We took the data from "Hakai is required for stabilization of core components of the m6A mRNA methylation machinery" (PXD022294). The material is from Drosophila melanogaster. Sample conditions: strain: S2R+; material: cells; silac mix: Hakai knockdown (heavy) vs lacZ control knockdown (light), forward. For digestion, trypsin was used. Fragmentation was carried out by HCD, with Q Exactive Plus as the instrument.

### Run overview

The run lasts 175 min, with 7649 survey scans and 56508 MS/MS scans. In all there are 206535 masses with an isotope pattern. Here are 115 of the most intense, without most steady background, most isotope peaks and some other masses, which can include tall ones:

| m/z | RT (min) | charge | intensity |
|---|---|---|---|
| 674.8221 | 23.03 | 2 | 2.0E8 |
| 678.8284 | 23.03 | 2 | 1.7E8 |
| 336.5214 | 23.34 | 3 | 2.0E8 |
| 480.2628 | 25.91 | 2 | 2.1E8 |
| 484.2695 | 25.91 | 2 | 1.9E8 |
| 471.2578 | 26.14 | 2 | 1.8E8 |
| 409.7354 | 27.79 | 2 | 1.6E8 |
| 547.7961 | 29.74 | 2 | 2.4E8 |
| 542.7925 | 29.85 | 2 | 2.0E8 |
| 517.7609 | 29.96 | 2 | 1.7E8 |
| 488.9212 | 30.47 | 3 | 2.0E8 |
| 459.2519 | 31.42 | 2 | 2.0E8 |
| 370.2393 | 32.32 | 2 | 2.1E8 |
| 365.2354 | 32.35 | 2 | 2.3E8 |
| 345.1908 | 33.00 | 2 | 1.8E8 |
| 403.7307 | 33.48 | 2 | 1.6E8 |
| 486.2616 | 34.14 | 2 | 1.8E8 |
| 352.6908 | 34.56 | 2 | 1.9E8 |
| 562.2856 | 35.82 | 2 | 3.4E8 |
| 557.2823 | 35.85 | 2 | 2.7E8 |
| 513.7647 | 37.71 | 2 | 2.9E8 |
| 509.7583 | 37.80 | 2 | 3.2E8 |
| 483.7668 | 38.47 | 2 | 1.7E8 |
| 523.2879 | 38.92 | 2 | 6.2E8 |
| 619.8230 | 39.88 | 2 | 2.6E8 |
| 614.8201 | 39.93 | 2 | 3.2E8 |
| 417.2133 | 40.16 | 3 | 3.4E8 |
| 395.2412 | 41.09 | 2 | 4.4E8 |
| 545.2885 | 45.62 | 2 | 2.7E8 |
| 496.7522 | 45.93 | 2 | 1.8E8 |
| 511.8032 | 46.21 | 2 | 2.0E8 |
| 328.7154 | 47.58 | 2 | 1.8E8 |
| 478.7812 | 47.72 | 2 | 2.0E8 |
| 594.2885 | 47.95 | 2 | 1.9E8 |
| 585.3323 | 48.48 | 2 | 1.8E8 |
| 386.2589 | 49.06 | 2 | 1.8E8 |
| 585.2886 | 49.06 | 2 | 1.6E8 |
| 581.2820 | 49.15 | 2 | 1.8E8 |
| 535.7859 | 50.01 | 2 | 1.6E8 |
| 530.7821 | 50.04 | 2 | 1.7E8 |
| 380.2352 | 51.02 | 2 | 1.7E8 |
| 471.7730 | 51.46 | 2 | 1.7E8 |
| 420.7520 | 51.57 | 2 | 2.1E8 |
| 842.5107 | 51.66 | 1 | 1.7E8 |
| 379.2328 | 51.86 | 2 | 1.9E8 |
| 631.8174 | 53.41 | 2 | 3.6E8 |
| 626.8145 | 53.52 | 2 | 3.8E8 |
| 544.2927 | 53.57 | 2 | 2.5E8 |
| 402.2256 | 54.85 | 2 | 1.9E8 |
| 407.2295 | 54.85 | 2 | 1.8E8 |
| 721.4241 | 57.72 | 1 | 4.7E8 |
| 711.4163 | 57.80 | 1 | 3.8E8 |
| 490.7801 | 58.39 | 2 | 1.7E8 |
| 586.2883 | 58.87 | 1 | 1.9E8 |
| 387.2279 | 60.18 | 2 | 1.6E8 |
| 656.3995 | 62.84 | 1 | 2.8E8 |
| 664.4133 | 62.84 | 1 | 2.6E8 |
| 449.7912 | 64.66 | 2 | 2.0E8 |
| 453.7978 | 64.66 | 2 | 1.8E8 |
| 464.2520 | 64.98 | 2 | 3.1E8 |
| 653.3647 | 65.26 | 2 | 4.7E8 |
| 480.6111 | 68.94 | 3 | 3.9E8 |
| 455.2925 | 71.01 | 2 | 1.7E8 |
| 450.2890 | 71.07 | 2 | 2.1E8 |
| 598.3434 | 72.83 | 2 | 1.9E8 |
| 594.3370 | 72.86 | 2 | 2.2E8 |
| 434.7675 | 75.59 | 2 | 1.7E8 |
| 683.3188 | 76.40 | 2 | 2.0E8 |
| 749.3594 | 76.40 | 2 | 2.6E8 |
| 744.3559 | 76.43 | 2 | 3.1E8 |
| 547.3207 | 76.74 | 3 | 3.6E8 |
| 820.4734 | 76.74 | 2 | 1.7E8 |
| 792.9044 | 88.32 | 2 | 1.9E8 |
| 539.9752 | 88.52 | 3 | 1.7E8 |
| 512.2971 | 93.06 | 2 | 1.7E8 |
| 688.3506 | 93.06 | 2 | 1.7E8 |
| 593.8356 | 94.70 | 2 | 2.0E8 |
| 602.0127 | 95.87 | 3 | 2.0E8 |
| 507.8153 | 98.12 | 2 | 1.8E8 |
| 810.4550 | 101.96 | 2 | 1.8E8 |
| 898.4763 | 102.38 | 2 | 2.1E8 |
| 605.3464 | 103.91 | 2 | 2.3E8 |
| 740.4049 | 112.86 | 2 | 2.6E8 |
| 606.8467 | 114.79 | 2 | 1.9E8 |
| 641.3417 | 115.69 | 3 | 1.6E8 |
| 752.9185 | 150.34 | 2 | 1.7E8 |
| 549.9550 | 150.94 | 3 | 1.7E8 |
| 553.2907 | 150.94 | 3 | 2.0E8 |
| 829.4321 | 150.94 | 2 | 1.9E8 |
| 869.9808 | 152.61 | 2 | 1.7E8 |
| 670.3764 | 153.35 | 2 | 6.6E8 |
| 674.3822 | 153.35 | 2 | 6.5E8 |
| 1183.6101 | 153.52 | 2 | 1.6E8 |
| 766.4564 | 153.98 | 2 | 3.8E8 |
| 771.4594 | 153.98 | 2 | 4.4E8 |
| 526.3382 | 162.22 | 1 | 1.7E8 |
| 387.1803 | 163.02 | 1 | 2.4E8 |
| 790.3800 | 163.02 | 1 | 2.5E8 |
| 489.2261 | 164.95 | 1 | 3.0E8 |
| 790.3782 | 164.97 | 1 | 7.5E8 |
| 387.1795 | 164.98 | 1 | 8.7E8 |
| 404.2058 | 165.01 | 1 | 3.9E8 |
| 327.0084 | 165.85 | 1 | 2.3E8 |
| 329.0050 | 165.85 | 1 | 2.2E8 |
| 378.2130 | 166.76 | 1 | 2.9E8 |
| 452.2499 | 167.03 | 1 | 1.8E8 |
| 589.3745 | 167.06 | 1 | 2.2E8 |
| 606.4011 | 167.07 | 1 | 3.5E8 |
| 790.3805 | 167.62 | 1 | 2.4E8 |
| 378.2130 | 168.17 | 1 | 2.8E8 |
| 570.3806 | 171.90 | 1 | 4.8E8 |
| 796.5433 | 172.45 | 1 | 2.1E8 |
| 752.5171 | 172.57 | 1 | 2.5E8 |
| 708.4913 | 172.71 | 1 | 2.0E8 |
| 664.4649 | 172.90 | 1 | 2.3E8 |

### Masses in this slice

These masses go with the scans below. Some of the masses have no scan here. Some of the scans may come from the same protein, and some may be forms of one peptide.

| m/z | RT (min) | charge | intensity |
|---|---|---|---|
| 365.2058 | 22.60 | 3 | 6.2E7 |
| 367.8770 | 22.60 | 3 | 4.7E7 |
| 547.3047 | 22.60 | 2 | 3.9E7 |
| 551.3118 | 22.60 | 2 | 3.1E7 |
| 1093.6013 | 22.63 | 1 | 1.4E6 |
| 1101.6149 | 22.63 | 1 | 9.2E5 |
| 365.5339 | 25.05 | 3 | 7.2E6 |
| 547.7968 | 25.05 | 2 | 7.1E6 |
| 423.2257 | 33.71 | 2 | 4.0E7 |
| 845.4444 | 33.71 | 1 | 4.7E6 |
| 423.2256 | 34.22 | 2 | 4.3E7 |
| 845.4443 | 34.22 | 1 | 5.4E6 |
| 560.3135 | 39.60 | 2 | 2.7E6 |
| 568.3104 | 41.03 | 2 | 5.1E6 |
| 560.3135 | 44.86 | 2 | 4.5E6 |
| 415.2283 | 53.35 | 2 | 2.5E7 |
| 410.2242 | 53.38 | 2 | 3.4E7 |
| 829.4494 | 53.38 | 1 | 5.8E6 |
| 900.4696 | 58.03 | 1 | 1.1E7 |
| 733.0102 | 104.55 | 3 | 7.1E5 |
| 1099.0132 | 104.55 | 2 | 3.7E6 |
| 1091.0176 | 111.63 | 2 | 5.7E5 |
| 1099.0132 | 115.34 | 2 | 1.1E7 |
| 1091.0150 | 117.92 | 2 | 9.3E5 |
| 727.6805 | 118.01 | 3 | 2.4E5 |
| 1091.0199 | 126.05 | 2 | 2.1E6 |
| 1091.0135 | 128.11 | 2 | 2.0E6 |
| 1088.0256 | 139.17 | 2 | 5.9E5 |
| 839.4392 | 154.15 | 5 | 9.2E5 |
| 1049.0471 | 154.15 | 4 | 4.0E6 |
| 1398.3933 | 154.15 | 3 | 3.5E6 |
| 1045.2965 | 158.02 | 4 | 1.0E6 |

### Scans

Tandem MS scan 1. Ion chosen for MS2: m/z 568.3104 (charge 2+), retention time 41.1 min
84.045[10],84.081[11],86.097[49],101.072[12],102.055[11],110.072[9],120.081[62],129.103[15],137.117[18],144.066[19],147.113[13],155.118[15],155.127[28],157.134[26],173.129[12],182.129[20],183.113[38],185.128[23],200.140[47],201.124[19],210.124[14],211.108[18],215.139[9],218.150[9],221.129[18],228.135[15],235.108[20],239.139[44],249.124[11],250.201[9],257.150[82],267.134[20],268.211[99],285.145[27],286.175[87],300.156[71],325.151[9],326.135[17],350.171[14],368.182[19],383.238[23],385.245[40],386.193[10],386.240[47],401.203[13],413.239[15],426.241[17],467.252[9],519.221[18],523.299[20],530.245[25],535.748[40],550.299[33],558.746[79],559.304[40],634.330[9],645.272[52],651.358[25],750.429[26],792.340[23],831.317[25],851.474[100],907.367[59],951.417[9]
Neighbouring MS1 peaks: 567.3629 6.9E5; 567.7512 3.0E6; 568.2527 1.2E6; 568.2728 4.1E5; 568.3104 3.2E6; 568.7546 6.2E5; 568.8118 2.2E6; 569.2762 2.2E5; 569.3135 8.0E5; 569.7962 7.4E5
Peptide: (ac)-EITVQHPAAK (prob. 40%)
Source protein: T-complex protein 1 subunit gamma (CCT3, P48605), if the peptide is right
Fragment annotation: 851.474 is y8, 257.150 is a2, 86.097 is imm(L/I), 386.240 is y4, 200.140 is y2-H2O, 559.304 is precursor-H2O++, 285.145 is b2, 750.429 is y7, 651.358 is y6, 523.299 is y5, 267.134 is b2-H2O, 368.182 is b3-H2O, 201.124 is y2-NH3, 144.066 is a1, 426.241 is y8++, 129.103 is y1-H2O, 147.113 is y1, 101.072 is imm(Q), 102.055 is imm(E), 84.081 is imm(K-NH3), 386.193 is b3, 84.045 is imm(E-H2O), 218.150 is y2, 467.252 is b4-H2O, 110.072 is imm(H), 634.330 is y6-NH3

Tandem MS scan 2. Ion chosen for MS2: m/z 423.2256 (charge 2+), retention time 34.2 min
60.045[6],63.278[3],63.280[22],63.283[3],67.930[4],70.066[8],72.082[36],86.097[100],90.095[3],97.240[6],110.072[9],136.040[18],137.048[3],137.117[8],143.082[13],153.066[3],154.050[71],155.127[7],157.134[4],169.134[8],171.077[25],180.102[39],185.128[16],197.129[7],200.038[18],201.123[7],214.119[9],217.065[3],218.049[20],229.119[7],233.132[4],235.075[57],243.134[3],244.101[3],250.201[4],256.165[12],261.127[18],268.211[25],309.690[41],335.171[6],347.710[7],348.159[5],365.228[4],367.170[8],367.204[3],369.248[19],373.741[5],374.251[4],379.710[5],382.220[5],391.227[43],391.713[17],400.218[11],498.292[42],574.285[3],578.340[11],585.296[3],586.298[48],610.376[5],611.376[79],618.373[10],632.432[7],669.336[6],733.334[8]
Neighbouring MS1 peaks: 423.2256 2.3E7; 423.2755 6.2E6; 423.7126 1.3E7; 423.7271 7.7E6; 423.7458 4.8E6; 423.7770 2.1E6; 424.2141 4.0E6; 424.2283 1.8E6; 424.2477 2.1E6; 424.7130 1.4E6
Peptide: SM(ox)IEIAR(+10) (prob. 99%)
Source protein: T-complex protein 1 subunit gamma (CCT3, P48605)
Fragment annotation: 86.097 is imm(L/I), 611.376 is y5, 235.075 is b2, 391.227 is precursor-CH4SO++, 498.292 is y4, 171.077 is b2-CH4SO, 369.248 is y3, 185.128 is y1, 256.165 is y2, 347.710 is y6-CH4SO++, 60.045 is a1, 348.159 is b3, 379.710 is y6++, 217.065 is b2-H2O

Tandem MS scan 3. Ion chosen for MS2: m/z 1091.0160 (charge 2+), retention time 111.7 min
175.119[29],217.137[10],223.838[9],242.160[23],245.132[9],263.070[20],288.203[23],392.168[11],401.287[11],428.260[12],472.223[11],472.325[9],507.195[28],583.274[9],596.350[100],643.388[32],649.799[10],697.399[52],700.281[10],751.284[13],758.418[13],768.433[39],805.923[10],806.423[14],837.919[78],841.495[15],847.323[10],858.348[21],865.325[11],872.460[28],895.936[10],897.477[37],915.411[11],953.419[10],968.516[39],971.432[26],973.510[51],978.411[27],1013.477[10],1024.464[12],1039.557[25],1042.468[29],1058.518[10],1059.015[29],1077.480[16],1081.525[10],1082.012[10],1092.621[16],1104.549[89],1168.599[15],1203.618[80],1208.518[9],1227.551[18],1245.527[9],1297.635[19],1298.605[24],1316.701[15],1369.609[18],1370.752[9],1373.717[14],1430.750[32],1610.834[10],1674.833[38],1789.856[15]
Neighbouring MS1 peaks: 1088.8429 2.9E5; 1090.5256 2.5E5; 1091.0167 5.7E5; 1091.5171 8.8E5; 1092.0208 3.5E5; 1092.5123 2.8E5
Peptide: MLM(ox)DPM(ox)GGIVMTNDGNAILR (prob. 95%)
Source protein: T-complex protein 1 subunit gamma (CCT3, P48605)
Fragment annotation: 1104.549 is y10, 1203.618 is y11, 837.919 is y16++, 973.510 is y9, 1674.833 is y16, 643.388 is y6, 1430.750 is y14, 175.119 is y1, 1059.015 is precursor-CH4SO++, 507.195 is b4, 872.460 is y8, 978.411 is b9, 288.203 is y2, 263.070 is int M(ox)D, 1077.480 is b10, 1316.701 is y12, 1789.856 is y17, 1373.717 is y13, 806.423 is y16-CH4SO++ iso1, 751.284 is b6, 758.418 is y7, 401.287 is y3, 472.223 is int PM(ox)GGI, 392.168 is b3, 865.325 is b8, 1610.834 is y16-CH4SO, 217.137 is a2, 1082.012 is precursor-H2O++, 1013.477 is b10-CH4SO, 805.923 is y16-CH4SO++, 847.323 is b8-H2O, 472.325 is y4, 1208.518 is b11, 245.132 is b2

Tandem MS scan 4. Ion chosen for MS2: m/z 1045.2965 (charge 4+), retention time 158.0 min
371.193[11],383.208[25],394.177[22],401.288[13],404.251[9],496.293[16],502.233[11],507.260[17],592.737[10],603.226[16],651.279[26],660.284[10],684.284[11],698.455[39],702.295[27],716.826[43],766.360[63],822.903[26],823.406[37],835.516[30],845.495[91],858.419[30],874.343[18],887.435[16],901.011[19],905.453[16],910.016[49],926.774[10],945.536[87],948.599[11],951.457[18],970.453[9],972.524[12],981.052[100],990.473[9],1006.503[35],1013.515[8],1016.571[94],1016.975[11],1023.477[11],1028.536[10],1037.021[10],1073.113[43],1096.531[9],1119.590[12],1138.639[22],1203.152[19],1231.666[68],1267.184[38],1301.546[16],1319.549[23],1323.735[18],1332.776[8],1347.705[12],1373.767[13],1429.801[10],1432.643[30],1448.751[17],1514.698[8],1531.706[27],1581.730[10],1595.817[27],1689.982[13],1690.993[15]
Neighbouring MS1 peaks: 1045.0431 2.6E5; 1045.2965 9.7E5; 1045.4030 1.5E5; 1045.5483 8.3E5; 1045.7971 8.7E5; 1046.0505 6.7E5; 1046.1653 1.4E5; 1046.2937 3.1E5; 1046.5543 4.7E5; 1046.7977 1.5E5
Peptide: TQDEEVGDGTTSVIVLAGEMLAAAEPFLQQQIHPTVIIR at M+1 (prob. 99%)
Source protein: T-complex protein 1 subunit gamma (CCT3, P48605)
Fragment annotation: 981.052 is y17++, 1016.571 is y18++, 845.495 is y14++, 945.536 is y16++, 1231.666 is y22++, 910.016 is y15++, 1073.113 is y19++, 698.455 is y6, 1267.184 is y23++, 835.516 is y7, 1432.643 is b14, 702.295 is b6, 1531.706 is b15, 1319.549 is b13, 1138.639 is y20++, 1203.152 is y21++, 901.011 is y15-H2O++, 1323.735 is y24++, 874.343 is b8, 603.226 is b5, 1301.546 is b13-H2O, 1690.993 is y14 iso1, 1689.982 is y14, 401.288 is y3, 371.193 is int LAGE, 948.599 is y8, 684.284 is b6-H2O, 1429.801 is y26++, 1332.776 is y11, 1514.698 is b15-NH3

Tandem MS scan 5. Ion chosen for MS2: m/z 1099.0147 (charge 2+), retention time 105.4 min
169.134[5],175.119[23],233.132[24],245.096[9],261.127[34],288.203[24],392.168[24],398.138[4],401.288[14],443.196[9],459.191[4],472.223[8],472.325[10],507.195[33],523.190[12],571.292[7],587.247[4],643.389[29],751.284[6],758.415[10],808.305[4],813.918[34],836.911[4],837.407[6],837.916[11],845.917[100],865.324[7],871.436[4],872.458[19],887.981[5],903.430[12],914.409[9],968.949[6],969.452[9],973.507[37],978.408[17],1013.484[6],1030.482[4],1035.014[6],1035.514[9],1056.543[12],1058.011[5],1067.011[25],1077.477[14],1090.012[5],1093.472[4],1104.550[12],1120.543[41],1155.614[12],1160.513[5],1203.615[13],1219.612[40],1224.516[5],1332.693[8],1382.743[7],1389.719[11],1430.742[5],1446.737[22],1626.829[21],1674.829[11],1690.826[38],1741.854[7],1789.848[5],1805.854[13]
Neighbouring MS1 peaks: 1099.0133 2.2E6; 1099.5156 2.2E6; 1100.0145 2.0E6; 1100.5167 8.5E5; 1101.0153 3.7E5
Compared with scan 3, the neutral mass is about 16.00 Da heavier. The peaks in common include that scan's y4, y6, y7, y8, y9, y10, y11 and y14. Moved by the same mass, divided by the ion's charge: that scan's b2 to 261.127, b10 to 1093.472, b11 to 1224.516, y16 to 1690.826, y16++ to 845.917.
Peptide: M(ox)LMDPM(diox)GGIVMTNDGNAILR (prob. 90%)
Source protein: T-complex protein 1 subunit gamma (CCT3, P48605)
Fragment annotation: 845.917 is y16++, 1690.826 is y16, 973.507 is y9, 261.127 is b2, 507.195 is b4, 643.389 is y6, 1067.011 is precursor-CH4SO++, 233.132 is a2, 288.203 is y2, 392.168 is b3, 175.119 is y1, 872.458 is y8, 401.288 is y3, 1805.854 is y17, 1203.615 is y11, 1104.550 is y10, 903.430 is y17++, 758.415 is y7, 472.325 is y4, 443.196 is b4-CH4SO, 969.452 is y18++ iso1, 968.949 is y18++, 837.407 is y16-NH3++, 1430.742 is y14, 1160.513 is b11-CH4SO, 1090.012 is precursor-H2O++, 1224.516 is b11, 836.911 is y16-H2O++, 1093.472 is b10

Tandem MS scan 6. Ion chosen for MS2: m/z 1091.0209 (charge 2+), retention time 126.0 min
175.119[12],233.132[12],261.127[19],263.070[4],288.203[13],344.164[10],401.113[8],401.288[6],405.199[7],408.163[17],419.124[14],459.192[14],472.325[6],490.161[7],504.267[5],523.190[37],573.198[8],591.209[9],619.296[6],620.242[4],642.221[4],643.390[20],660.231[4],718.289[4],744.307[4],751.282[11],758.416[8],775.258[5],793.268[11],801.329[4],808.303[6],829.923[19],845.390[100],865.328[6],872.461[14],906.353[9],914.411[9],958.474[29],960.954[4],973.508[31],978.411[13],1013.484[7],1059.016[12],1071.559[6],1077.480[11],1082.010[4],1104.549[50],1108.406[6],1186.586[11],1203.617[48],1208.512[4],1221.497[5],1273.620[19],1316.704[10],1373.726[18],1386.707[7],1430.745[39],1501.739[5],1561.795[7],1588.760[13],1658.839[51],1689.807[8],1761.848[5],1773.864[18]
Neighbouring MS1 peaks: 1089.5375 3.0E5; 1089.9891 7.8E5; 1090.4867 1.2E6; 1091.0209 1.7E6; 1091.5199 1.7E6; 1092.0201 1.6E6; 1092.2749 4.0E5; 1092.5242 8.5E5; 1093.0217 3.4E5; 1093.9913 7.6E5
Same precursor as scan 3, but 14 min later. A modification may sit on another residue here, which would move the fragments between the two sites. The peaks in common include scan 3's y7, y8, y9, y10, y11, y12, y13 and y14.
Peptide: M(ox)LM(ox)DPMGGIVMTNDGNAILR (prob. 99%)
Source protein: T-complex protein 1 subunit gamma (CCT3, P48605)
Fragment annotation: 1658.839 is y16, 1104.549 is y10, 1203.617 is y11, 1430.745 is y14, 523.190 is b4, 973.508 is y9, 643.390 is y6, 829.923 is y16++, 261.127 is b2, 1773.864 is y17, 1373.726 is y13, 408.163 is b3, 459.192 is b4-CH4SO, 872.461 is y8, 978.411 is b9, 288.203 is y2, 1059.016 is precursor-CH4SO++, 175.119 is y1, 233.132 is a2, 751.282 is b6, 1186.586 is y11-NH3, 1077.480 is b10, 344.164 is b3-CH4SO, 1316.704 is y12, 914.411 is b9-CH4SO, 758.416 is y7, 1013.484 is b10-CH4SO, 1561.795 is y15, 865.328 is b8, 401.288 is y3, 472.325 is y4, 808.303 is b7, 960.954 is y18++, 620.242 is b5, 1082.010 is precursor-H2O++, 263.070 is int M(ox)D, 801.329 is b8-CH4SO, 744.307 is b7-CH4SO, 1208.512 is b11

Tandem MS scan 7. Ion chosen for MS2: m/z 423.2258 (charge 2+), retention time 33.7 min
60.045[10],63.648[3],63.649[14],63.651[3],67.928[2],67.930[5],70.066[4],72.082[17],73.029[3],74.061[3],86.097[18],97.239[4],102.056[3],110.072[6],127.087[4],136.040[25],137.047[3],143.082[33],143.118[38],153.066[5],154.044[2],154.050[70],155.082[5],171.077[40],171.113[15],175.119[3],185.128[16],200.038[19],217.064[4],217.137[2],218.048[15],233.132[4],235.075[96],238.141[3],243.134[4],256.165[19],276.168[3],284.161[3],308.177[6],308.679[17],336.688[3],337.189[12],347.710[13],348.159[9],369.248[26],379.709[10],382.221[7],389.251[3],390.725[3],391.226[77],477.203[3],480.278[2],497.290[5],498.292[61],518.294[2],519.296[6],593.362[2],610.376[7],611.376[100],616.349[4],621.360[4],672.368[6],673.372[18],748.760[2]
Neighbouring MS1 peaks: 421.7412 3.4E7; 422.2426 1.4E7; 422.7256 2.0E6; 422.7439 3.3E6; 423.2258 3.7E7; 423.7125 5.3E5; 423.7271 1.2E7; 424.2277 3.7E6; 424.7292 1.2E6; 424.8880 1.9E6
The same precursor as scan 2 and at about the same time. The peaks in common include that scan's b2, b3, y1, y2, y3, y4, y5 and y6++.
Peptide: SM(ox)IEIAR(+10) (prob. 99%)
Source protein: T-complex protein 1 subunit gamma (CCT3, P48605)
Fragment annotation: 611.376 is y5, 235.075 is b2, 391.226 is precursor-CH4SO++, 498.292 is y4, 171.077 is b2-CH4SO, 369.248 is y3, 256.165 is y2, 86.097 is imm(L/I), 185.128 is y1, 347.710 is y6-CH4SO++, 379.709 is y6++, 60.045 is a1, 348.159 is b3, 243.134 is int IE, 217.064 is b2-H2O, 284.161 is b3-CH4SO, 477.203 is b4, 102.056 is imm(E), 480.278 is y4-H2O, 593.362 is y5-H2O

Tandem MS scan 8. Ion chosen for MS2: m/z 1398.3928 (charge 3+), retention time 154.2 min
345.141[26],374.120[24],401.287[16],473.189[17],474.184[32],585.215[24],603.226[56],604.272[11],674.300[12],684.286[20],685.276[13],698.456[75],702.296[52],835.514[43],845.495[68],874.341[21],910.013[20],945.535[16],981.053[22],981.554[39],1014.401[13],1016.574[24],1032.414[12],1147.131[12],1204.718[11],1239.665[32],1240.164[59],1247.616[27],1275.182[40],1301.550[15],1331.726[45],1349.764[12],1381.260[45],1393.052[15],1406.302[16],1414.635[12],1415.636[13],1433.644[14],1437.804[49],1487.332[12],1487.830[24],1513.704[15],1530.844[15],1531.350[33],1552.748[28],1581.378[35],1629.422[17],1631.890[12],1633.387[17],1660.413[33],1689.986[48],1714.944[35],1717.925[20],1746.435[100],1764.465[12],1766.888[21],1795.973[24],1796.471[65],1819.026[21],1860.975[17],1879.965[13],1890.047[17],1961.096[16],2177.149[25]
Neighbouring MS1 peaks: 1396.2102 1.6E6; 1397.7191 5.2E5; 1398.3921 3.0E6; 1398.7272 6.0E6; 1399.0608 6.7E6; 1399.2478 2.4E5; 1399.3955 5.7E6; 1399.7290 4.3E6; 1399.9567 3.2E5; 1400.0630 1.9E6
Peptide: TQDEEVGDGTTSVIVLAGEM(ox)LAAAEPFLQQQIHPTVIIR (prob. 99%)
Source protein: T-complex protein 1 subunit gamma (CCT3, P48605)
Fragment annotation: 1746.435 is y33++, 698.456 is y6, 845.495 is y14++, 1796.471 is y34++ iso1, 1240.164 is y22++ iso1, 603.226 is b5, 702.296 is b6, 1437.804 is y26++, 1689.986 is y14, 1331.726 is y24++, 1381.260 is y25++, 835.514 is y7, 1275.182 is y23++, 981.554 is y17++ iso1, 1581.378 is y29++, 1531.350 is y28++ iso1, 1660.413 is y31++, 474.184 is b4, 1239.665 is y22++, 345.141 is b3, 585.215 is b5-H2O, 374.120 is int DEE, 1487.830 is y27++ iso1, 1016.574 is y18++, 1795.973 is y34++, 981.053 is y17++, 874.341 is b8, 1819.026 is y15, 910.013 is y15++, 1717.925 is y32++, 684.286 is b6-H2O, 473.189 is int DEEV, 1890.047 is y16, 945.535 is y16++, 401.287 is y3, 1961.096 is y17, 1530.844 is y28++, 1513.704 is b15-H2O, 1301.550 is b13-H2O, 1014.401 is b10-H2O, 1415.636 is b14-H2O iso1, 674.300 is a6, 1631.890 is y30++, 1487.332 is y27++, 1032.414 is b10, 1414.635 is b14-H2O, 1204.718 is y10

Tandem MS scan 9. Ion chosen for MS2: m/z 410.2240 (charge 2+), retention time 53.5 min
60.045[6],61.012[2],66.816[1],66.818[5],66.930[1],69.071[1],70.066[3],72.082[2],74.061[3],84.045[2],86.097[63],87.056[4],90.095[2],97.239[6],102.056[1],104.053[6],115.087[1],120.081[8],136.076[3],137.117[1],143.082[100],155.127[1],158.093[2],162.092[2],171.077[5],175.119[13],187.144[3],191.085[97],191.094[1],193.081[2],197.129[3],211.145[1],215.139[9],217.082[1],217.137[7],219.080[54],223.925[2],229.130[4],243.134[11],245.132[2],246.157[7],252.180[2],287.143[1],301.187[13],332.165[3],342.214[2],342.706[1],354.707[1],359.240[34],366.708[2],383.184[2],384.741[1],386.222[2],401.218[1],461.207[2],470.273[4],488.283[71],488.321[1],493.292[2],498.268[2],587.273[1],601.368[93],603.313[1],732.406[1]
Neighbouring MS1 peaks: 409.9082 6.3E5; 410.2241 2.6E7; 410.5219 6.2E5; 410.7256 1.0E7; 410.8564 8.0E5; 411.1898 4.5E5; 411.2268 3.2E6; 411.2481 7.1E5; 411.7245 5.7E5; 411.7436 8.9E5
Peptide: SMIEIAR (prob. 99%)
Source protein: T-complex protein 1 subunit gamma (CCT3, P48605)
Fragment annotation: 191.085 is a2, 601.368 is y5, 488.283 is y4, 86.097 is imm(L/I), 219.080 is b2, 359.240 is y3, 301.187 is y5++, 175.119 is y1, 243.134 is int IE, 215.139 is int IE-CO, 217.137 is int MI-CO, 246.157 is y2, 60.045 is a1, 104.053 is imm(M), 229.130 is y2-NH3, 470.273 is y4-H2O, 332.165 is b3, 366.708 is y6++, 461.207 is b4, 342.214 is y3-NH3, 158.093 is y1-NH3, 245.132 is int MI, 84.045 is imm(E-H2O), 102.056 is imm(E), 401.218 is precursor-H2O++, 732.406 is y6

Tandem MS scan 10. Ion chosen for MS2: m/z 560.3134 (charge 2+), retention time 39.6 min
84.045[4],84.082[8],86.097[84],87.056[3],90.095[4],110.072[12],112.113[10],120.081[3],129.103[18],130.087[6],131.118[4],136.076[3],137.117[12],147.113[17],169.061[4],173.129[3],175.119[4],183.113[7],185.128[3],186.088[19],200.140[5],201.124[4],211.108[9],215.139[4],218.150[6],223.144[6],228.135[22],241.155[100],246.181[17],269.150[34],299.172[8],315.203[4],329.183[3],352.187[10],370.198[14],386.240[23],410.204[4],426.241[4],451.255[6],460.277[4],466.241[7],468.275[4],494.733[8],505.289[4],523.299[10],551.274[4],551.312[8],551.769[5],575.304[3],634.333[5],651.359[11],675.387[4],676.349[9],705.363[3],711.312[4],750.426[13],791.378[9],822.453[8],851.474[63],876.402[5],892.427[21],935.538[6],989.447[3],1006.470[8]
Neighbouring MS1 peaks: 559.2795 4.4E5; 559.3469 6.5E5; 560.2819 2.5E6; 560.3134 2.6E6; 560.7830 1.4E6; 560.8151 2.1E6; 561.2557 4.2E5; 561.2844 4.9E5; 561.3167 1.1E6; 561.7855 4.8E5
Peptide: (+26)-EITVQHPAAK (prob. 85%)
Source protein: T-complex protein 1 subunit gamma (CCT3, P48605)
Fragment annotation: 241.155 is a2, 86.097 is imm(L/I), 851.474 is y8, 269.150 is b2, 386.240 is y4, 228.135 is int VQ, 129.103 is y1-H2O, 147.113 is y1, 370.198 is b3, 750.426 is y7, 110.072 is imm(H), 651.359 is y6, 352.187 is b3-H2O, 523.299 is y5, 551.312 is precursor-H2O++, 84.082 is imm(K-NH3), 466.241 is int TVQH, 130.087 is y1-NH3, 218.150 is y2, 451.255 is b4-H2O, 634.333 is y6-NH3, 200.140 is y2-H2O, 84.045 is imm(E-H2O), 215.139 is int IT, 201.124 is y2-NH3, 426.241 is y8++, 329.183 is int TVQ

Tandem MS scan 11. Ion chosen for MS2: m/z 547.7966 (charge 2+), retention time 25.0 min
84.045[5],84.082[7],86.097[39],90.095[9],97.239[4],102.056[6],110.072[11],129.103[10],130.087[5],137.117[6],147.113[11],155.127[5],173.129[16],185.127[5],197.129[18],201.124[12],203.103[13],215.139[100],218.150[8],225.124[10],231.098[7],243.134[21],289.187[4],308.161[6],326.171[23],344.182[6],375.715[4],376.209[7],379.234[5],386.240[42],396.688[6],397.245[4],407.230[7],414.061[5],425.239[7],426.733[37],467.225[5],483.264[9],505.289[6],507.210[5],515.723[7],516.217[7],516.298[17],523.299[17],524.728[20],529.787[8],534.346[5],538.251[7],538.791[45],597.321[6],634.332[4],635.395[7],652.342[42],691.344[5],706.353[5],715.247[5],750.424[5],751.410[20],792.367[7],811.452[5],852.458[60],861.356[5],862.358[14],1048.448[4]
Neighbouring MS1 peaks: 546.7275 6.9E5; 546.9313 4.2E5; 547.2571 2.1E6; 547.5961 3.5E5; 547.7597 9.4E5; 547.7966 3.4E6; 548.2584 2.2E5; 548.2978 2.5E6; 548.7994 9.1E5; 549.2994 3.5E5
Relative to scan 10, this peptide measures about 25.03 Da lighter. The peaks in common include scan 10's y1, y2, y4 and y5.
Peptide: EITVQ(deam)HPAAK (prob. 99%)
Source protein: T-complex protein 1 subunit gamma (CCT3, P48605)
Fragment annotation: 215.139 is a2, 852.458 is y8, 538.791 is precursor-H2O++, 652.342 is y6, 386.240 is y4, 86.097 is imm(L/I), 426.733 is y8++, 326.171 is b3-H2O, 243.134 is b2, 751.410 is y7, 523.299 is y5, 201.124 is y2-NH3, 147.113 is y1, 110.072 is imm(H), 225.124 is b2-H2O, 129.103 is y1-H2O, 218.150 is y2, 425.239 is b4-H2O, 84.082 is imm(K-NH3), 376.209 is y7++, 344.182 is b3, 102.056 is a1, 467.225 is int TVQ(deam)H, 130.087 is y1-NH3, 84.045 is imm(E-H2O), 691.344 is b6-H2O, 289.187 is y3

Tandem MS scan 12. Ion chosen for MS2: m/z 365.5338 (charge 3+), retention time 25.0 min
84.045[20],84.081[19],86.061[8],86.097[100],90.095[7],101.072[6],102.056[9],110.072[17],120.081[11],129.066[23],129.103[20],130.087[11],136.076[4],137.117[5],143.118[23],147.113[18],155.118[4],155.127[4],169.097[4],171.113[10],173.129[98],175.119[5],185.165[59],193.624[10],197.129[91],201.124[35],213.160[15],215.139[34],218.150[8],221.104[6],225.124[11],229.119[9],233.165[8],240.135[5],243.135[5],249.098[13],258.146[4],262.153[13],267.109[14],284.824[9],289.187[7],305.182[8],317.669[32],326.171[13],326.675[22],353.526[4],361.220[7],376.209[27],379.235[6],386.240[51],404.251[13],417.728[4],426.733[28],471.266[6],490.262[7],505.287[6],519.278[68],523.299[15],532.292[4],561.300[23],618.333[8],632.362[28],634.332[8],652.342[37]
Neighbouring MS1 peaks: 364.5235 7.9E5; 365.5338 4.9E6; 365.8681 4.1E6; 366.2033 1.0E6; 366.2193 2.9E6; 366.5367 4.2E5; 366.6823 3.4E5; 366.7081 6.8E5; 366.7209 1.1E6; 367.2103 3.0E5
Same neutral mass as scan 11, in a different charge state and at about the same time. Recurring here: that scan's y1, y2, y3, y4, y5, y6, y7++ and y8++.
Peptide: EITVQ(deam)HPAAK (prob. 99%)
Source protein: T-complex protein 1 subunit gamma (CCT3, P48605)
Fragment annotation: 86.097 is imm(L/I), 386.240 is y4, 652.342 is y6, 201.124 is y2-NH3, 215.139 is a2, 426.733 is y8++, 376.209 is y7++, 326.675 is y6++, 129.103 is y1-H2O, 84.045 is imm(E-H2O), 84.081 is imm(K-NH3), 147.113 is y1, 110.072 is imm(H), 523.299 is y5, 326.171 is b3-H2O, 262.153 is y5++, 130.087 is y1-NH3, 225.124 is b2-H2O, 193.624 is y4++, 284.824 is y8+++, 102.056 is a1, 218.150 is y2, 289.187 is y3, 240.135 is int PAA, 243.135 is b2, 417.728 is y8-H2O++

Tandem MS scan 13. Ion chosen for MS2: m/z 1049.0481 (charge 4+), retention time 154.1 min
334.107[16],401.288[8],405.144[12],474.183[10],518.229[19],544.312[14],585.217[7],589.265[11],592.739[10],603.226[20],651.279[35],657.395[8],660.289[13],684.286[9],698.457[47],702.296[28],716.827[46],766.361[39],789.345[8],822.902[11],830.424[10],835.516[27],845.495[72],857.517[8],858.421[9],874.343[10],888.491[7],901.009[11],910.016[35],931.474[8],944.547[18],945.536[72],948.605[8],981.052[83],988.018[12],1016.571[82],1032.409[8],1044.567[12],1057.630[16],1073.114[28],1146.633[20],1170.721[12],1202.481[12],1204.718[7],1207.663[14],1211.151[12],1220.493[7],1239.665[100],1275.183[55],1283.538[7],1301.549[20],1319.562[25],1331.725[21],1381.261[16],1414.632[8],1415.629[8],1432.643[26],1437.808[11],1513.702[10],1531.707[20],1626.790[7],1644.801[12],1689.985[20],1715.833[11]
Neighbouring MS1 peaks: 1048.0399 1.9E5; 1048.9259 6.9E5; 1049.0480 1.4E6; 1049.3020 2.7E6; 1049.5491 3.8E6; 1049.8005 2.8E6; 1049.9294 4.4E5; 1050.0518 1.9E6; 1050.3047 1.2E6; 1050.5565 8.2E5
The same neutral mass as scan 8, in a different charge state and at about the same time. The peaks in common include that scan's y16++, y17++, y18++, y22++, y23++, y24++, y25++ and y26++.
Peptide: TQDEEVGDGTTSVIVLAGEM(ox)LAAAEPFLQQQIHPTVIIR (prob. 99%)
Source protein: T-complex protein 1 subunit gamma (CCT3, P48605)
Fragment annotation: 1239.665 is y22++, 981.052 is y17++, 1016.571 is y18++, 845.495 is y14++, 945.536 is y16++, 1275.183 is y23++, 698.457 is y6, 910.016 is y15++, 702.296 is b6, 1073.114 is y19++, 835.516 is y7, 1432.643 is b14, 1319.562 is b13, 1331.725 is y24++, 1689.985 is y14, 1301.549 is b13-H2O, 1146.633 is y20++, 603.226 is b5, 1531.707 is b15, 334.107 is int GEM(ox), 1381.261 is y25++, 1207.663 is y22-CH4SO++, 405.144 is int AGEM(ox), 1211.151 is y21++, 1644.801 is b16, 1202.481 is b12-H2O, 901.009 is y15-H2O++, 1715.833 is b17, 1437.808 is y26++, 874.343 is b8, 474.183 is b4, 1513.702 is b15-H2O, 684.286 is b6-H2O, 401.288 is y3, 1032.409 is b10, 1415.629 is b14-NH3, 948.605 is y8, 1414.632 is b14-H2O, 1204.718 is y10, 585.217 is b5-H2O, 1220.493 is b12, 1626.790 is b16-H2O

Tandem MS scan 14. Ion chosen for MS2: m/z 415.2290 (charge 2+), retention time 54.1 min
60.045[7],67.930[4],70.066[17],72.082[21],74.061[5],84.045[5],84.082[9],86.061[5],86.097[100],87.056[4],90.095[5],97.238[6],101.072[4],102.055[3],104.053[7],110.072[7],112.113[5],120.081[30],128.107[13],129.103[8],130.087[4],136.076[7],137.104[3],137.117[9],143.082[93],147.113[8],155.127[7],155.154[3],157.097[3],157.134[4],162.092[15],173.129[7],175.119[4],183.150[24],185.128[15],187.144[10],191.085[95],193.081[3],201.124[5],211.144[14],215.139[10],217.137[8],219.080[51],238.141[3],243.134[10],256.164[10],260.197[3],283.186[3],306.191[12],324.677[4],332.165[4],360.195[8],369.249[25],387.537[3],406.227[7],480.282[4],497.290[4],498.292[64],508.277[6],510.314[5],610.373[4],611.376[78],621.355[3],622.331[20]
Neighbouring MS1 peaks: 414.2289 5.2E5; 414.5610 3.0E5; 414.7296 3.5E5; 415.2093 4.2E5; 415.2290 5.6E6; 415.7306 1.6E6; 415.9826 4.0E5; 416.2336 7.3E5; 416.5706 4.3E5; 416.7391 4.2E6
Relative to scan 9, this peptide measures about 10.01 Da heavier. The peaks in common include that scan's b2 and b3. Moved by the same mass: scan 9's y1 to 185.128, y2 to 256.164, y3 to 369.249, y4 to 498.292, y5 to 611.376.
Peptide: SMIEIAR(+10) (prob. 98%)
Source protein: T-complex protein 1 subunit gamma (CCT3, P48605)
Fragment annotation: 86.097 is imm(L/I), 191.085 is a2, 611.376 is y5, 498.292 is y4, 219.080 is b2, 369.249 is y3, 185.128 is y1, 306.191 is y5++, 215.139 is int IE-CO, 256.164 is y2, 243.134 is int IE, 406.227 is precursor-H2O++, 104.053 is imm(M), 60.045 is a1, 84.045 is imm(E-H2O), 480.282 is y4-H2O, 332.165 is b3, 102.055 is imm(E)

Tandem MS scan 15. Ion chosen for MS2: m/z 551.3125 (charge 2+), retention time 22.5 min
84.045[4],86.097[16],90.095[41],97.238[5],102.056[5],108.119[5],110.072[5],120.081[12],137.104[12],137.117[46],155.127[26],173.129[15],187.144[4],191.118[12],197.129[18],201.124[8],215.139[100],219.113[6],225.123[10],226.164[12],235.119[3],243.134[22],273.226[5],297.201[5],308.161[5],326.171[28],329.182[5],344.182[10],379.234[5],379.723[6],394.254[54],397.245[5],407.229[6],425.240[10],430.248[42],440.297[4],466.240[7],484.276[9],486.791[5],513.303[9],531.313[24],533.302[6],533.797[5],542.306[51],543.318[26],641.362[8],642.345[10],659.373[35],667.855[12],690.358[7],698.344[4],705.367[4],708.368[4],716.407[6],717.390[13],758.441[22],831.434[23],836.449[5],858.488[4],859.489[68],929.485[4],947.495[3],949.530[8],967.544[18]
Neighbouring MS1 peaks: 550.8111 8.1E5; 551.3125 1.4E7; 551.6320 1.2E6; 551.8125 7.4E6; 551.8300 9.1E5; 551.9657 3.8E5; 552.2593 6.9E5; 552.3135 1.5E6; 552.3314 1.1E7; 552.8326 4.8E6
Relative to scan 12, the neutral mass is about 7.03 Da heavier. The peaks in common include scan 12's b2. Shifted by that mass, divided by the ion's charge: that scan's y6 to 659.373, y7++ to 379.723, y8++ to 430.248.
Peptide: EITVQHPAAK(+8) (prob. 99%)
Source protein: T-complex protein 1 subunit gamma (CCT3, P48605)
Fragment annotation: 215.139 is a2, 859.489 is y8, 394.254 is y4, 542.306 is precursor-H2O++, 137.117 is y1-H2O, 430.248 is y8++, 659.373 is y6, 326.171 is b3-H2O, 155.127 is y1, 531.313 is y5, 243.134 is b2, 758.441 is y7, 86.097 is imm(L/I), 173.129 is int TV-CO, 226.164 is y2, 642.345 is y6-NH3, 344.182 is b3, 225.123 is b2-H2O, 425.240 is b4-H2O, 201.124 is int TV, 690.358 is b6-H2O, 466.240 is int TVQH, 379.723 is y7++, 329.182 is int TVQ, 486.791 is y9++, 110.072 is imm(H), 102.056 is a1, 297.201 is y3, 84.045 is imm(E-H2O), 708.368 is b6, 929.485 is b9-H2O, 235.119 is int HP, 947.495 is b9

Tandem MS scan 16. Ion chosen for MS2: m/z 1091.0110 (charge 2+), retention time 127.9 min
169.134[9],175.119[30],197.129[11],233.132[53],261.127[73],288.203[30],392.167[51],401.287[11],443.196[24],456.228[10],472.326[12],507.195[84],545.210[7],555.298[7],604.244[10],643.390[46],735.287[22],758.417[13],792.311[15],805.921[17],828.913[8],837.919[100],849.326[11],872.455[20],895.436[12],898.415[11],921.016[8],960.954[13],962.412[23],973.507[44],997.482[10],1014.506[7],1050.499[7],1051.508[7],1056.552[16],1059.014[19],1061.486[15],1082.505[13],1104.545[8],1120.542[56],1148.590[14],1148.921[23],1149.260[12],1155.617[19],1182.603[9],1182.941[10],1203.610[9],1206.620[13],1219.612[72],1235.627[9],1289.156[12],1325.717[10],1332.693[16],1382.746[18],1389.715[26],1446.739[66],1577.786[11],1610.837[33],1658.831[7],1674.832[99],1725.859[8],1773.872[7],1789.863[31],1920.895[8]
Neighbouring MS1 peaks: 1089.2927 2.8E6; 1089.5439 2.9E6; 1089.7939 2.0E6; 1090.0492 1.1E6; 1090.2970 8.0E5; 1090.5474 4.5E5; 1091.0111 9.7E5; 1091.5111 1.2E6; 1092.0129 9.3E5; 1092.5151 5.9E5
The same precursor as scan 3, but 16 min later. A modification may sit on another residue here, which would move the fragments between the two sites. Shared peaks include scan 3's y4, y6, y7, y8, y9, y16, y16++ and y17.
Peptide: M(ox)LMDPMGGIVM(ox)TNDGNAILR (prob. 99%)
Source protein: T-complex protein 1 subunit gamma (CCT3, P48605)
Fragment annotation: 837.919 is y16++, 1674.832 is y16, 507.195 is b4, 261.127 is b2, 1219.612 is y11, 1446.739 is y14, 1120.542 is y10, 233.132 is a2, 392.167 is b3, 643.390 is y6, 973.507 is y9, 1610.837 is y16-CH4SO, 1789.863 is y17, 175.119 is y1, 288.203 is y2, 1389.715 is y13, 443.196 is b4-CH4SO, 962.412 is b9, 735.287 is b6, 872.455 is y8, 1155.617 is y11-CH4SO, 1059.014 is precursor-CH4SO++, 1382.746 is y14-CH4SO, 805.921 is y16-CH4SO++, 1332.693 is y12, 1061.486 is b10, 792.311 is b7, 960.954 is y18++, 1082.505 is precursor-NH3++, 758.417 is y7, 895.436 is y17++, 472.326 is y4, 898.415 is b9-CH4SO, 1577.786 is y15, 401.287 is y3, 197.129 is b2-CH4SO, 849.326 is b8, 456.228 is int PMGGI, 604.244 is b5, 1325.717 is y13-CH4SO, 997.482 is b10-CH4SO, 1725.859 is y17-CH4SO, 1920.895 is y18, 828.913 is y16-H2O++, 555.298 is int PMGGIV

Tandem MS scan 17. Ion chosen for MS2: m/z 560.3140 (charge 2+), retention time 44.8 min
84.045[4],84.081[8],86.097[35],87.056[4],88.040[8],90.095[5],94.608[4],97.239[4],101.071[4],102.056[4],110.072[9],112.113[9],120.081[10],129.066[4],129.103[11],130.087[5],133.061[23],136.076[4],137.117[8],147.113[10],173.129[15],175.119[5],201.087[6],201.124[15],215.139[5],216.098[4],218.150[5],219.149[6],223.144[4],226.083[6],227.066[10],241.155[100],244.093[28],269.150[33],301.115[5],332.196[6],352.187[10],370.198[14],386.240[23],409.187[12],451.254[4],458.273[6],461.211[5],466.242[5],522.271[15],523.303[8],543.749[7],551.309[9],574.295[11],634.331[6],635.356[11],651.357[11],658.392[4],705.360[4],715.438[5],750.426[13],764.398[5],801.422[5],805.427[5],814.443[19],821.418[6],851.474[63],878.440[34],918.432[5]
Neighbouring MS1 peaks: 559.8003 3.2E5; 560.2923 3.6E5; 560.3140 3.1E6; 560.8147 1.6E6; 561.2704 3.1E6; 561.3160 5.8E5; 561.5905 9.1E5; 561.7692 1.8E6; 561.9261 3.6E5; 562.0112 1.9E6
The same precursor as scan 10, but 5 min later. Recurring here: scan 10's b3, y1, y2, y4, y5, y6, y7 and y8.
Peptide: (+26)-EITVQHPAAK (prob. 85%)
Source protein: T-complex protein 1 subunit gamma (CCT3, P48605)
Fragment annotation: 241.155 is a2, 851.474 is y8, 86.097 is imm(L/I), 269.150 is b2, 386.240 is y4, 201.124 is y2-NH3, 370.198 is b3, 750.426 is y7, 651.357 is y6, 129.103 is y1-H2O, 147.113 is y1, 352.187 is b3-H2O, 551.309 is precursor-H2O++, 110.072 is imm(H), 523.303 is y5, 84.081 is imm(K-NH3), 634.331 is y6-NH3, 466.242 is int TVQH, 218.150 is y2, 130.087 is y1-NH3, 215.139 is int IT, 84.045 is imm(E-H2O), 102.056 is imm(E), 101.071 is imm(Q), 451.254 is b4-H2O

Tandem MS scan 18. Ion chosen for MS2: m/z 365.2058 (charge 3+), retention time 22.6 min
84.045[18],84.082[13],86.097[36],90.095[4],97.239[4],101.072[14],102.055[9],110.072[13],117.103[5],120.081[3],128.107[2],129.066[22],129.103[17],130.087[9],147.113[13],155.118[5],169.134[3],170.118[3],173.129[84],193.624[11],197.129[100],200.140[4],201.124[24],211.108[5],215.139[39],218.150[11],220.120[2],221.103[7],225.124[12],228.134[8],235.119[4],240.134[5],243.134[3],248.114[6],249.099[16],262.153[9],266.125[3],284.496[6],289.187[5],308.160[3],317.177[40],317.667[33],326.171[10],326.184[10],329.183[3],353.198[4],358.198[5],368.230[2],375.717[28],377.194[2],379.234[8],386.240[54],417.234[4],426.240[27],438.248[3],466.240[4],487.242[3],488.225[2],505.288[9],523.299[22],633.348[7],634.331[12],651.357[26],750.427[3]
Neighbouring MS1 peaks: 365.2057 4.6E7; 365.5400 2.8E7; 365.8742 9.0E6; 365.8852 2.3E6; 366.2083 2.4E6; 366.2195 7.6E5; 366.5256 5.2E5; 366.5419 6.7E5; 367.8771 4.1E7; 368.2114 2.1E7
Against scan 11, the neutral mass is about 0.98 Da lighter. Shared peaks include that scan's b2, y1, y2, y3, y4 and y5. Moved by the same mass, divided by the ion's charge: that scan's y6 to 651.357, y7 to 750.427, y7++ to 375.717, y8++ to 426.240.
Peptide: EITVQHPAAK (prob. 99%)
Source protein: T-complex protein 1 subunit gamma (CCT3, P48605)
Fragment annotation: 386.240 is y4, 215.139 is a2, 86.097 is imm(L/I), 317.667 is y6-NH3++, 375.717 is y7++, 426.240 is y8++, 651.357 is y6, 201.124 is y2-NH3, 523.299 is y5, 84.045 is imm(E-H2O), 129.103 is y1-H2O, 101.072 is imm(Q), 84.082 is imm(K-NH3), 147.113 is y1, 110.072 is imm(H), 634.331 is y6-NH3, 225.124 is b2-H2O, 218.150 is y2, 193.624 is y4++, 326.171 is b3-H2O, 326.184 is y6++, 102.055 is a1, 262.153 is y5++, 130.087 is y1-NH3, 228.134 is int VQ, 284.496 is y8+++, 289.187 is y3, 240.134 is int PAA, 235.119 is int HP, 466.240 is int TVQH, 200.140 is y2-H2O, 417.234 is y8-H2O++, 266.125 is int QH, 243.134 is b2, 329.183 is int TVQ, 750.427 is y7, 377.194 is int HPAA, 368.230 is y4-H2O

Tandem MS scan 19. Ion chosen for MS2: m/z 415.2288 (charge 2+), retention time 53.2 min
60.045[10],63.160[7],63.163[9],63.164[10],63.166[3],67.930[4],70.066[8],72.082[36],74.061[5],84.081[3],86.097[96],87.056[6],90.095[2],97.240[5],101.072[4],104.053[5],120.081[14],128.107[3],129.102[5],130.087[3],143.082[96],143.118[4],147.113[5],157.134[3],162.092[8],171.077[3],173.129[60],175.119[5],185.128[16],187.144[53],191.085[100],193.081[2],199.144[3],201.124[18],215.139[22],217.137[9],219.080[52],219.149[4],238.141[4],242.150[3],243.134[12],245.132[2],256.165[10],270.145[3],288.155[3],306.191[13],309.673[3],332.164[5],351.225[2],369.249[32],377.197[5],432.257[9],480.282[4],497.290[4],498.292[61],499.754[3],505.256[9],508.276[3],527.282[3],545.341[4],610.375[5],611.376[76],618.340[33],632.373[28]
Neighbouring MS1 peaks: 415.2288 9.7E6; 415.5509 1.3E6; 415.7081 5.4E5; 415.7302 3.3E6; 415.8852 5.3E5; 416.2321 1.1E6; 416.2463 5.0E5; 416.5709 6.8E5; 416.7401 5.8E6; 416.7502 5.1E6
Same precursor as scan 14. Shared peaks include scan 14's b2, b3, y1, y2, y3, y4, y5 and y5++.
Peptide: SMIEIAR(+10) (prob. 98%)
Source protein: T-complex protein 1 subunit gamma (CCT3, P48605)
Fragment annotation: 191.085 is a2, 86.097 is imm(L/I), 611.376 is y5, 498.292 is y4, 219.080 is b2, 369.249 is y3, 215.139 is int IE-CO, 185.128 is y1, 306.191 is y5++, 243.134 is int IE, 256.165 is y2, 60.045 is a1, 217.137 is int MI-CO, 332.164 is b3, 104.053 is imm(M), 480.282 is y4-H2O, 245.132 is int MI

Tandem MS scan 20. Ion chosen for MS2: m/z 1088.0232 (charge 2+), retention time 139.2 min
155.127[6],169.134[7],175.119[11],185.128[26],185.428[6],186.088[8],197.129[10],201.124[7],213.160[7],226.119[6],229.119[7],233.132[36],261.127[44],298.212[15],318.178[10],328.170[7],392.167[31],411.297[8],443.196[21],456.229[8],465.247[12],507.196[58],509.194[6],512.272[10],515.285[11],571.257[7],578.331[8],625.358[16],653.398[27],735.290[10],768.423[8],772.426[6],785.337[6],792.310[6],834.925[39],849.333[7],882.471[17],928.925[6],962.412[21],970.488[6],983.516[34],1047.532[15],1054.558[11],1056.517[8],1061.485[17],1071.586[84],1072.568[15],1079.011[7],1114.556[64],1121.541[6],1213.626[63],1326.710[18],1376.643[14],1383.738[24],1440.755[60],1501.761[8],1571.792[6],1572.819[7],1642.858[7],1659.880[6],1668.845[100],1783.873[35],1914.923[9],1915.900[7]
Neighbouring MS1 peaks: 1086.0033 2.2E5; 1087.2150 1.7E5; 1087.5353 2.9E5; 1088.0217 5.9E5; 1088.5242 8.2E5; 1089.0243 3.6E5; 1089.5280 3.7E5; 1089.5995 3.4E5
Relative to scan 16, the neutral mass is about 5.98 Da lighter. The peaks in common include that scan's b2, b3, b4, b6, b7, b8, b9 and b10. Moved by the same mass: scan 16's y10 to 1114.556, y11 to 1213.626, y12 to 1326.710, y13 to 1383.738, y14 to 1440.755.
Peptide: M(ox)LMDPMGGIVMTNDGNAILR(+10) (prob. 98%)
Source protein: T-complex protein 1 subunit gamma (CCT3, P48605)
Fragment annotation: 1668.845 is y16, 1114.556 is y10, 1213.626 is y11, 1440.755 is y14, 507.196 is b4, 261.127 is b2, 834.925 is y16++, 233.132 is a2, 1783.873 is y17, 983.516 is y9, 392.167 is b3, 653.398 is y6, 185.128 is y1, 1383.738 is y13, 962.412 is b9, 443.196 is b4-CH4SO, 1326.710 is y12, 1061.485 is b10, 882.471 is y8, 298.212 is y2, 197.129 is b2-CH4SO, 735.290 is b6, 1914.923 is y18, 768.423 is y7, 411.297 is y3, 186.088 is int NA, 456.229 is int PMGGI, 849.333 is b8, 328.170 is b3-CH4SO, 1079.011 is precursor-H2O++, 213.160 is int IV, 792.310 is b7, 1571.792 is y15, 785.337 is b8-CH4SO

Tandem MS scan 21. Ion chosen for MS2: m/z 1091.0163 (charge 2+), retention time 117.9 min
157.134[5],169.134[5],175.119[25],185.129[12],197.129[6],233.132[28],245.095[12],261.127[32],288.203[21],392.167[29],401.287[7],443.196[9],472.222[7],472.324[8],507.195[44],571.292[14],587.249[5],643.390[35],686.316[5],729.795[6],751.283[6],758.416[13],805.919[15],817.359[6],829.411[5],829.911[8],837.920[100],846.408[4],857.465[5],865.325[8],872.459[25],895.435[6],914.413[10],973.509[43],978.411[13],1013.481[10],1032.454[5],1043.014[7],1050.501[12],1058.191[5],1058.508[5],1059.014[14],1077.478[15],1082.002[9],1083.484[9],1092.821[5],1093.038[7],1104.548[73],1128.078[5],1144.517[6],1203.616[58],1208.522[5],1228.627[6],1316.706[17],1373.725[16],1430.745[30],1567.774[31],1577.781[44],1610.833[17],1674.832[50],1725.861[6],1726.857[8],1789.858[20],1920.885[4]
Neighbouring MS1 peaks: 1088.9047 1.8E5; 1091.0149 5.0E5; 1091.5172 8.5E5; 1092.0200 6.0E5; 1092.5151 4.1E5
Same precursor as scan 3, but 6 min later. A modification may sit on another residue here, which would move the fragments between the two sites. Recurring here: that scan's y10, y11, y12, y13, y14, y16, y16++ and y17.
Peptide: M(ox)LMDPM(ox)GGIVMTNDGNAILR (prob. 98%)
Source protein: T-complex protein 1 subunit gamma (CCT3, P48605)
Fragment annotation: 837.920 is y16++, 1104.548 is y10, 1203.616 is y11, 1674.832 is y16, 507.195 is b4, 1577.781 is y15, 973.509 is y9, 643.390 is y6, 261.127 is b2, 1430.745 is y14, 392.167 is b3, 233.132 is a2, 872.459 is y8, 175.119 is y1, 288.203 is y2, 1789.858 is y17, 1316.706 is y12, 1610.833 is y16-CH4SO, 1373.725 is y13, 805.919 is y16-CH4SO++, 1077.478 is b10, 571.292 is int PM(ox)GGIV, 1059.014 is precursor-CH4SO++, 758.416 is y7, 978.411 is b9, 245.095 is int PM(ox), 185.129 is int AI, 1013.481 is b10-CH4SO, 914.413 is b9-CH4SO, 1082.002 is precursor-H2O++, 443.196 is b4-CH4SO, 865.325 is b8, 1726.857 is y17-CH4SO iso1, 829.911 is y16-NH3++ iso1, 472.324 is y4, 401.287 is y3, 472.222 is int PM(ox)GGI, 197.129 is b2-CH4SO, 1725.861 is y17-CH4SO, 895.435 is y17++, 1144.517 is b11-CH4SO, 751.283 is b6, 1208.522 is b11, 157.134 is int AI-CO, 829.411 is y16-NH3++, 1920.885 is y18

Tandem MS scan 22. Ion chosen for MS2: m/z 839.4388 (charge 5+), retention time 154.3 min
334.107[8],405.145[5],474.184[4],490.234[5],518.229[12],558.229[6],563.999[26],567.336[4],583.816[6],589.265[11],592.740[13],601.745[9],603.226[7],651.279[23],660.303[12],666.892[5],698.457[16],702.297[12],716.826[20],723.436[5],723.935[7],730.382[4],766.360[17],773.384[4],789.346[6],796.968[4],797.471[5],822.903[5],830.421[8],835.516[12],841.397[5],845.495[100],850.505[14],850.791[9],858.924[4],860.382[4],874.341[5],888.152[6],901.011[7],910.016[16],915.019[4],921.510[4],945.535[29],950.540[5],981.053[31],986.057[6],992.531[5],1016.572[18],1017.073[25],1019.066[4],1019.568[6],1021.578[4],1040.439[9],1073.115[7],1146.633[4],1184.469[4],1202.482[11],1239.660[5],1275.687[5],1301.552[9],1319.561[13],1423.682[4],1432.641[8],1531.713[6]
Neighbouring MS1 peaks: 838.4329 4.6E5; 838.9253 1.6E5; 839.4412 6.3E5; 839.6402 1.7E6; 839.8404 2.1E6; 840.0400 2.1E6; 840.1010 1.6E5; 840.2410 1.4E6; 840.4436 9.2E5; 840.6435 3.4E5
Same neutral mass as scan 8, at another charge and at about the same time. Shared peaks include that scan's y6, y7, y14++, y15++, y16++, y17++, y18++ and y22++.
Peptide: TQDEEVGDGTTSVIVLAGEM(ox)LAAAEPFLQQQIHPTVIIR (prob. 99%)
Source protein: T-complex protein 1 subunit gamma (CCT3, P48605)
Fragment annotation: 845.495 is y14++, 981.053 is y17++, 945.535 is y16++, 563.999 is y14+++, 1017.073 is y18++ iso1, 1016.572 is y18++, 698.457 is y6, 910.016 is y15++, 1319.561 is b13, 835.516 is y7, 702.297 is b6, 1202.482 is b12-H2O, 1301.552 is b13-H2O, 1432.641 is b14, 334.107 is int GEM(ox), 603.226 is b5, 901.011 is y15-H2O++, 1073.115 is y19++, 723.935 is y12++ iso1, 888.152 is y24+++, 1531.713 is b15, 723.436 is y12++, 405.145 is int AGEM(ox), 874.341 is b8, 1239.660 is y22++, 797.471 is y13++ iso1, 666.892 is y11++, 474.184 is b4, 1146.633 is y20++, 796.968 is y13++

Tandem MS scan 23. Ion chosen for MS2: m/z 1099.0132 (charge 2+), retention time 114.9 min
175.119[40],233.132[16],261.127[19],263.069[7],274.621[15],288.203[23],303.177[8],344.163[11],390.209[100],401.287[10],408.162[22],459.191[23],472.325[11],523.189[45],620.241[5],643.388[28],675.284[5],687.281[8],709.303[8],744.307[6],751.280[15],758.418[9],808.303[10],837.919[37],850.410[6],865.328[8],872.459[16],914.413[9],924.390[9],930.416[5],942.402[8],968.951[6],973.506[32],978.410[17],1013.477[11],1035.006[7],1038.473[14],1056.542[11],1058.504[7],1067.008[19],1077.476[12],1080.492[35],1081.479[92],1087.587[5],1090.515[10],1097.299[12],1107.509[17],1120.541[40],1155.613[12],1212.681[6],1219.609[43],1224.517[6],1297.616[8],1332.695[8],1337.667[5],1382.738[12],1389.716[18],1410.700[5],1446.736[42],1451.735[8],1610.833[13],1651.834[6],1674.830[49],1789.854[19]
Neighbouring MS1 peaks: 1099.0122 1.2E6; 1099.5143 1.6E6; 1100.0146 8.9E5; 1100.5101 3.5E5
Same precursor as scan 5, but 10 min later. A modification may sit on another residue here, which would move the fragments between the two sites. The peaks in common include that scan's y1, y2, y3, y4, y6, y7, y8 and y9.
Peptide: MLM(diox)DPMGGIVM(ox)TNDGNAILR (prob. 70%) or M(diox)LMDPMGGIVM(ox)TNDGNAILR (prob. 15%)
Source protein: T-complex protein 1 subunit gamma (CCT3, P48605)
Fragment annotation, taking the likeliest candidate: 1674.830 is y16, 523.189 is b4, 1219.609 is y11, 1446.736 is y14, 175.119 is y1, 1120.541 is y10, 837.919 is y16++, 973.506 is y9, 643.388 is y6, 288.203 is y2, 408.162 is b3, 1789.854 is y17, 1067.008 is precursor-CH4SO++, 1389.716 is y13, 978.410 is b9, 872.459 is y8, 751.280 is b6, 1610.833 is y16-CH4SO, 1155.613 is y11-CH4SO, 1382.738 is y14-CH4SO, 1077.476 is b10, 1056.542 is y10-CH4SO, 472.325 is y4, 401.287 is y3, 808.303 is b7, 758.418 is y7, 1332.695 is y12, 865.328 is b8, 1224.517 is b11, 620.241 is b5

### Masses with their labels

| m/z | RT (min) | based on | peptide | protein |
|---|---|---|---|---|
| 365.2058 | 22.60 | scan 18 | EITVQHPAAK | CCT3 |
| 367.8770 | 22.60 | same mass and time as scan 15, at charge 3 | EITVQHPAAK(+8) | CCT3 |
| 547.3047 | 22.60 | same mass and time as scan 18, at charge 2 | EITVQHPAAK | CCT3 |
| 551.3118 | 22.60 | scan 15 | EITVQHPAAK(+8) | CCT3 |
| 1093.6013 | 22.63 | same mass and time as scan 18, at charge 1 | EITVQHPAAK | CCT3 |
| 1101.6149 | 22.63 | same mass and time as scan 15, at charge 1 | EITVQHPAAK(+8) | CCT3 |
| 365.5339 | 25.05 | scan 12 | EITVQ(deam)HPAAK | CCT3 |
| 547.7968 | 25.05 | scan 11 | EITVQ(deam)HPAAK | CCT3 |
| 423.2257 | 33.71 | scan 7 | SM(ox)IEIAR(+10) | CCT3 |
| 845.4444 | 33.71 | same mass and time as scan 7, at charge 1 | SM(ox)IEIAR(+10) | CCT3 |
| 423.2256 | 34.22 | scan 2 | SM(ox)IEIAR(+10) | CCT3 |
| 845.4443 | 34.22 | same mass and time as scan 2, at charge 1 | SM(ox)IEIAR(+10) | CCT3 |
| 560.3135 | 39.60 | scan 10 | (+26)-EITVQHPAAK | CCT3 |
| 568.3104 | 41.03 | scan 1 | (ac)-EITVQHPAAK (only a guess) | CCT3, if the peptide is right |
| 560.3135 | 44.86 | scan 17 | (+26)-EITVQHPAAK | CCT3 |
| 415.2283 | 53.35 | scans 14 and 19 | SMIEIAR(+10) | CCT3 |
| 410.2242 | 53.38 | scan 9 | SMIEIAR | CCT3 |
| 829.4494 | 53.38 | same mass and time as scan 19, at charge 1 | SMIEIAR(+10) | CCT3 |
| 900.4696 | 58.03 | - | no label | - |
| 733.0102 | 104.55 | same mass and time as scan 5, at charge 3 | M(ox)LMDPM(diox)GGIVMTNDGNAILR | CCT3 |
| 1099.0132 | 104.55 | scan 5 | M(ox)LMDPM(diox)GGIVMTNDGNAILR | CCT3 |
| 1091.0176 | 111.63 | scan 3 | MLM(ox)DPM(ox)GGIVMTNDGNAILR | CCT3 |
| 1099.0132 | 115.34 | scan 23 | MLM(diox)DPMGGIVM(ox)TNDGNAILR (site uncertain) | CCT3 |
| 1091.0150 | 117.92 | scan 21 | M(ox)LMDPM(ox)GGIVMTNDGNAILR | CCT3 |
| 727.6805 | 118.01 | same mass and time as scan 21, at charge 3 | M(ox)LMDPM(ox)GGIVMTNDGNAILR | CCT3 |
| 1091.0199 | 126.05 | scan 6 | M(ox)LM(ox)DPMGGIVMTNDGNAILR | CCT3 |
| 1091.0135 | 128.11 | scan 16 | M(ox)LMDPMGGIVM(ox)TNDGNAILR | CCT3 |
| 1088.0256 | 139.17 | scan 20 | M(ox)LMDPMGGIVMTNDGNAILR(+10) | CCT3 |
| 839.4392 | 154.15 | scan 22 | TQDEEVGDGTTSVIVLAGEM(ox)LAAAEPFLQQQIHPTVIIR | CCT3 |
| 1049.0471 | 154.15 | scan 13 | TQDEEVGDGTTSVIVLAGEM(ox)LAAAEPFLQQQIHPTVIIR | CCT3 |
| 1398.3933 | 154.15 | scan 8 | TQDEEVGDGTTSVIVLAGEM(ox)LAAAEPFLQQQIHPTVIIR | CCT3 |
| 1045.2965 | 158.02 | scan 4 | TQDEEVGDGTTSVIVLAGEMLAAAEPFLQQQIHPTVIIR at M+1 | CCT3 |

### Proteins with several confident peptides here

- Scans 2, 3, 4, 5, 6, 7, 8, 9, 10, 11, 12, 13, 14, 15, 16, 17, 18, 19, 20, 21, 22 and 23: 4 peptides of T-complex protein 1 subunit gamma (CCT3, P48605). These scans cover residues 50-125 of its 544 residues. Scan 1 may belong here too.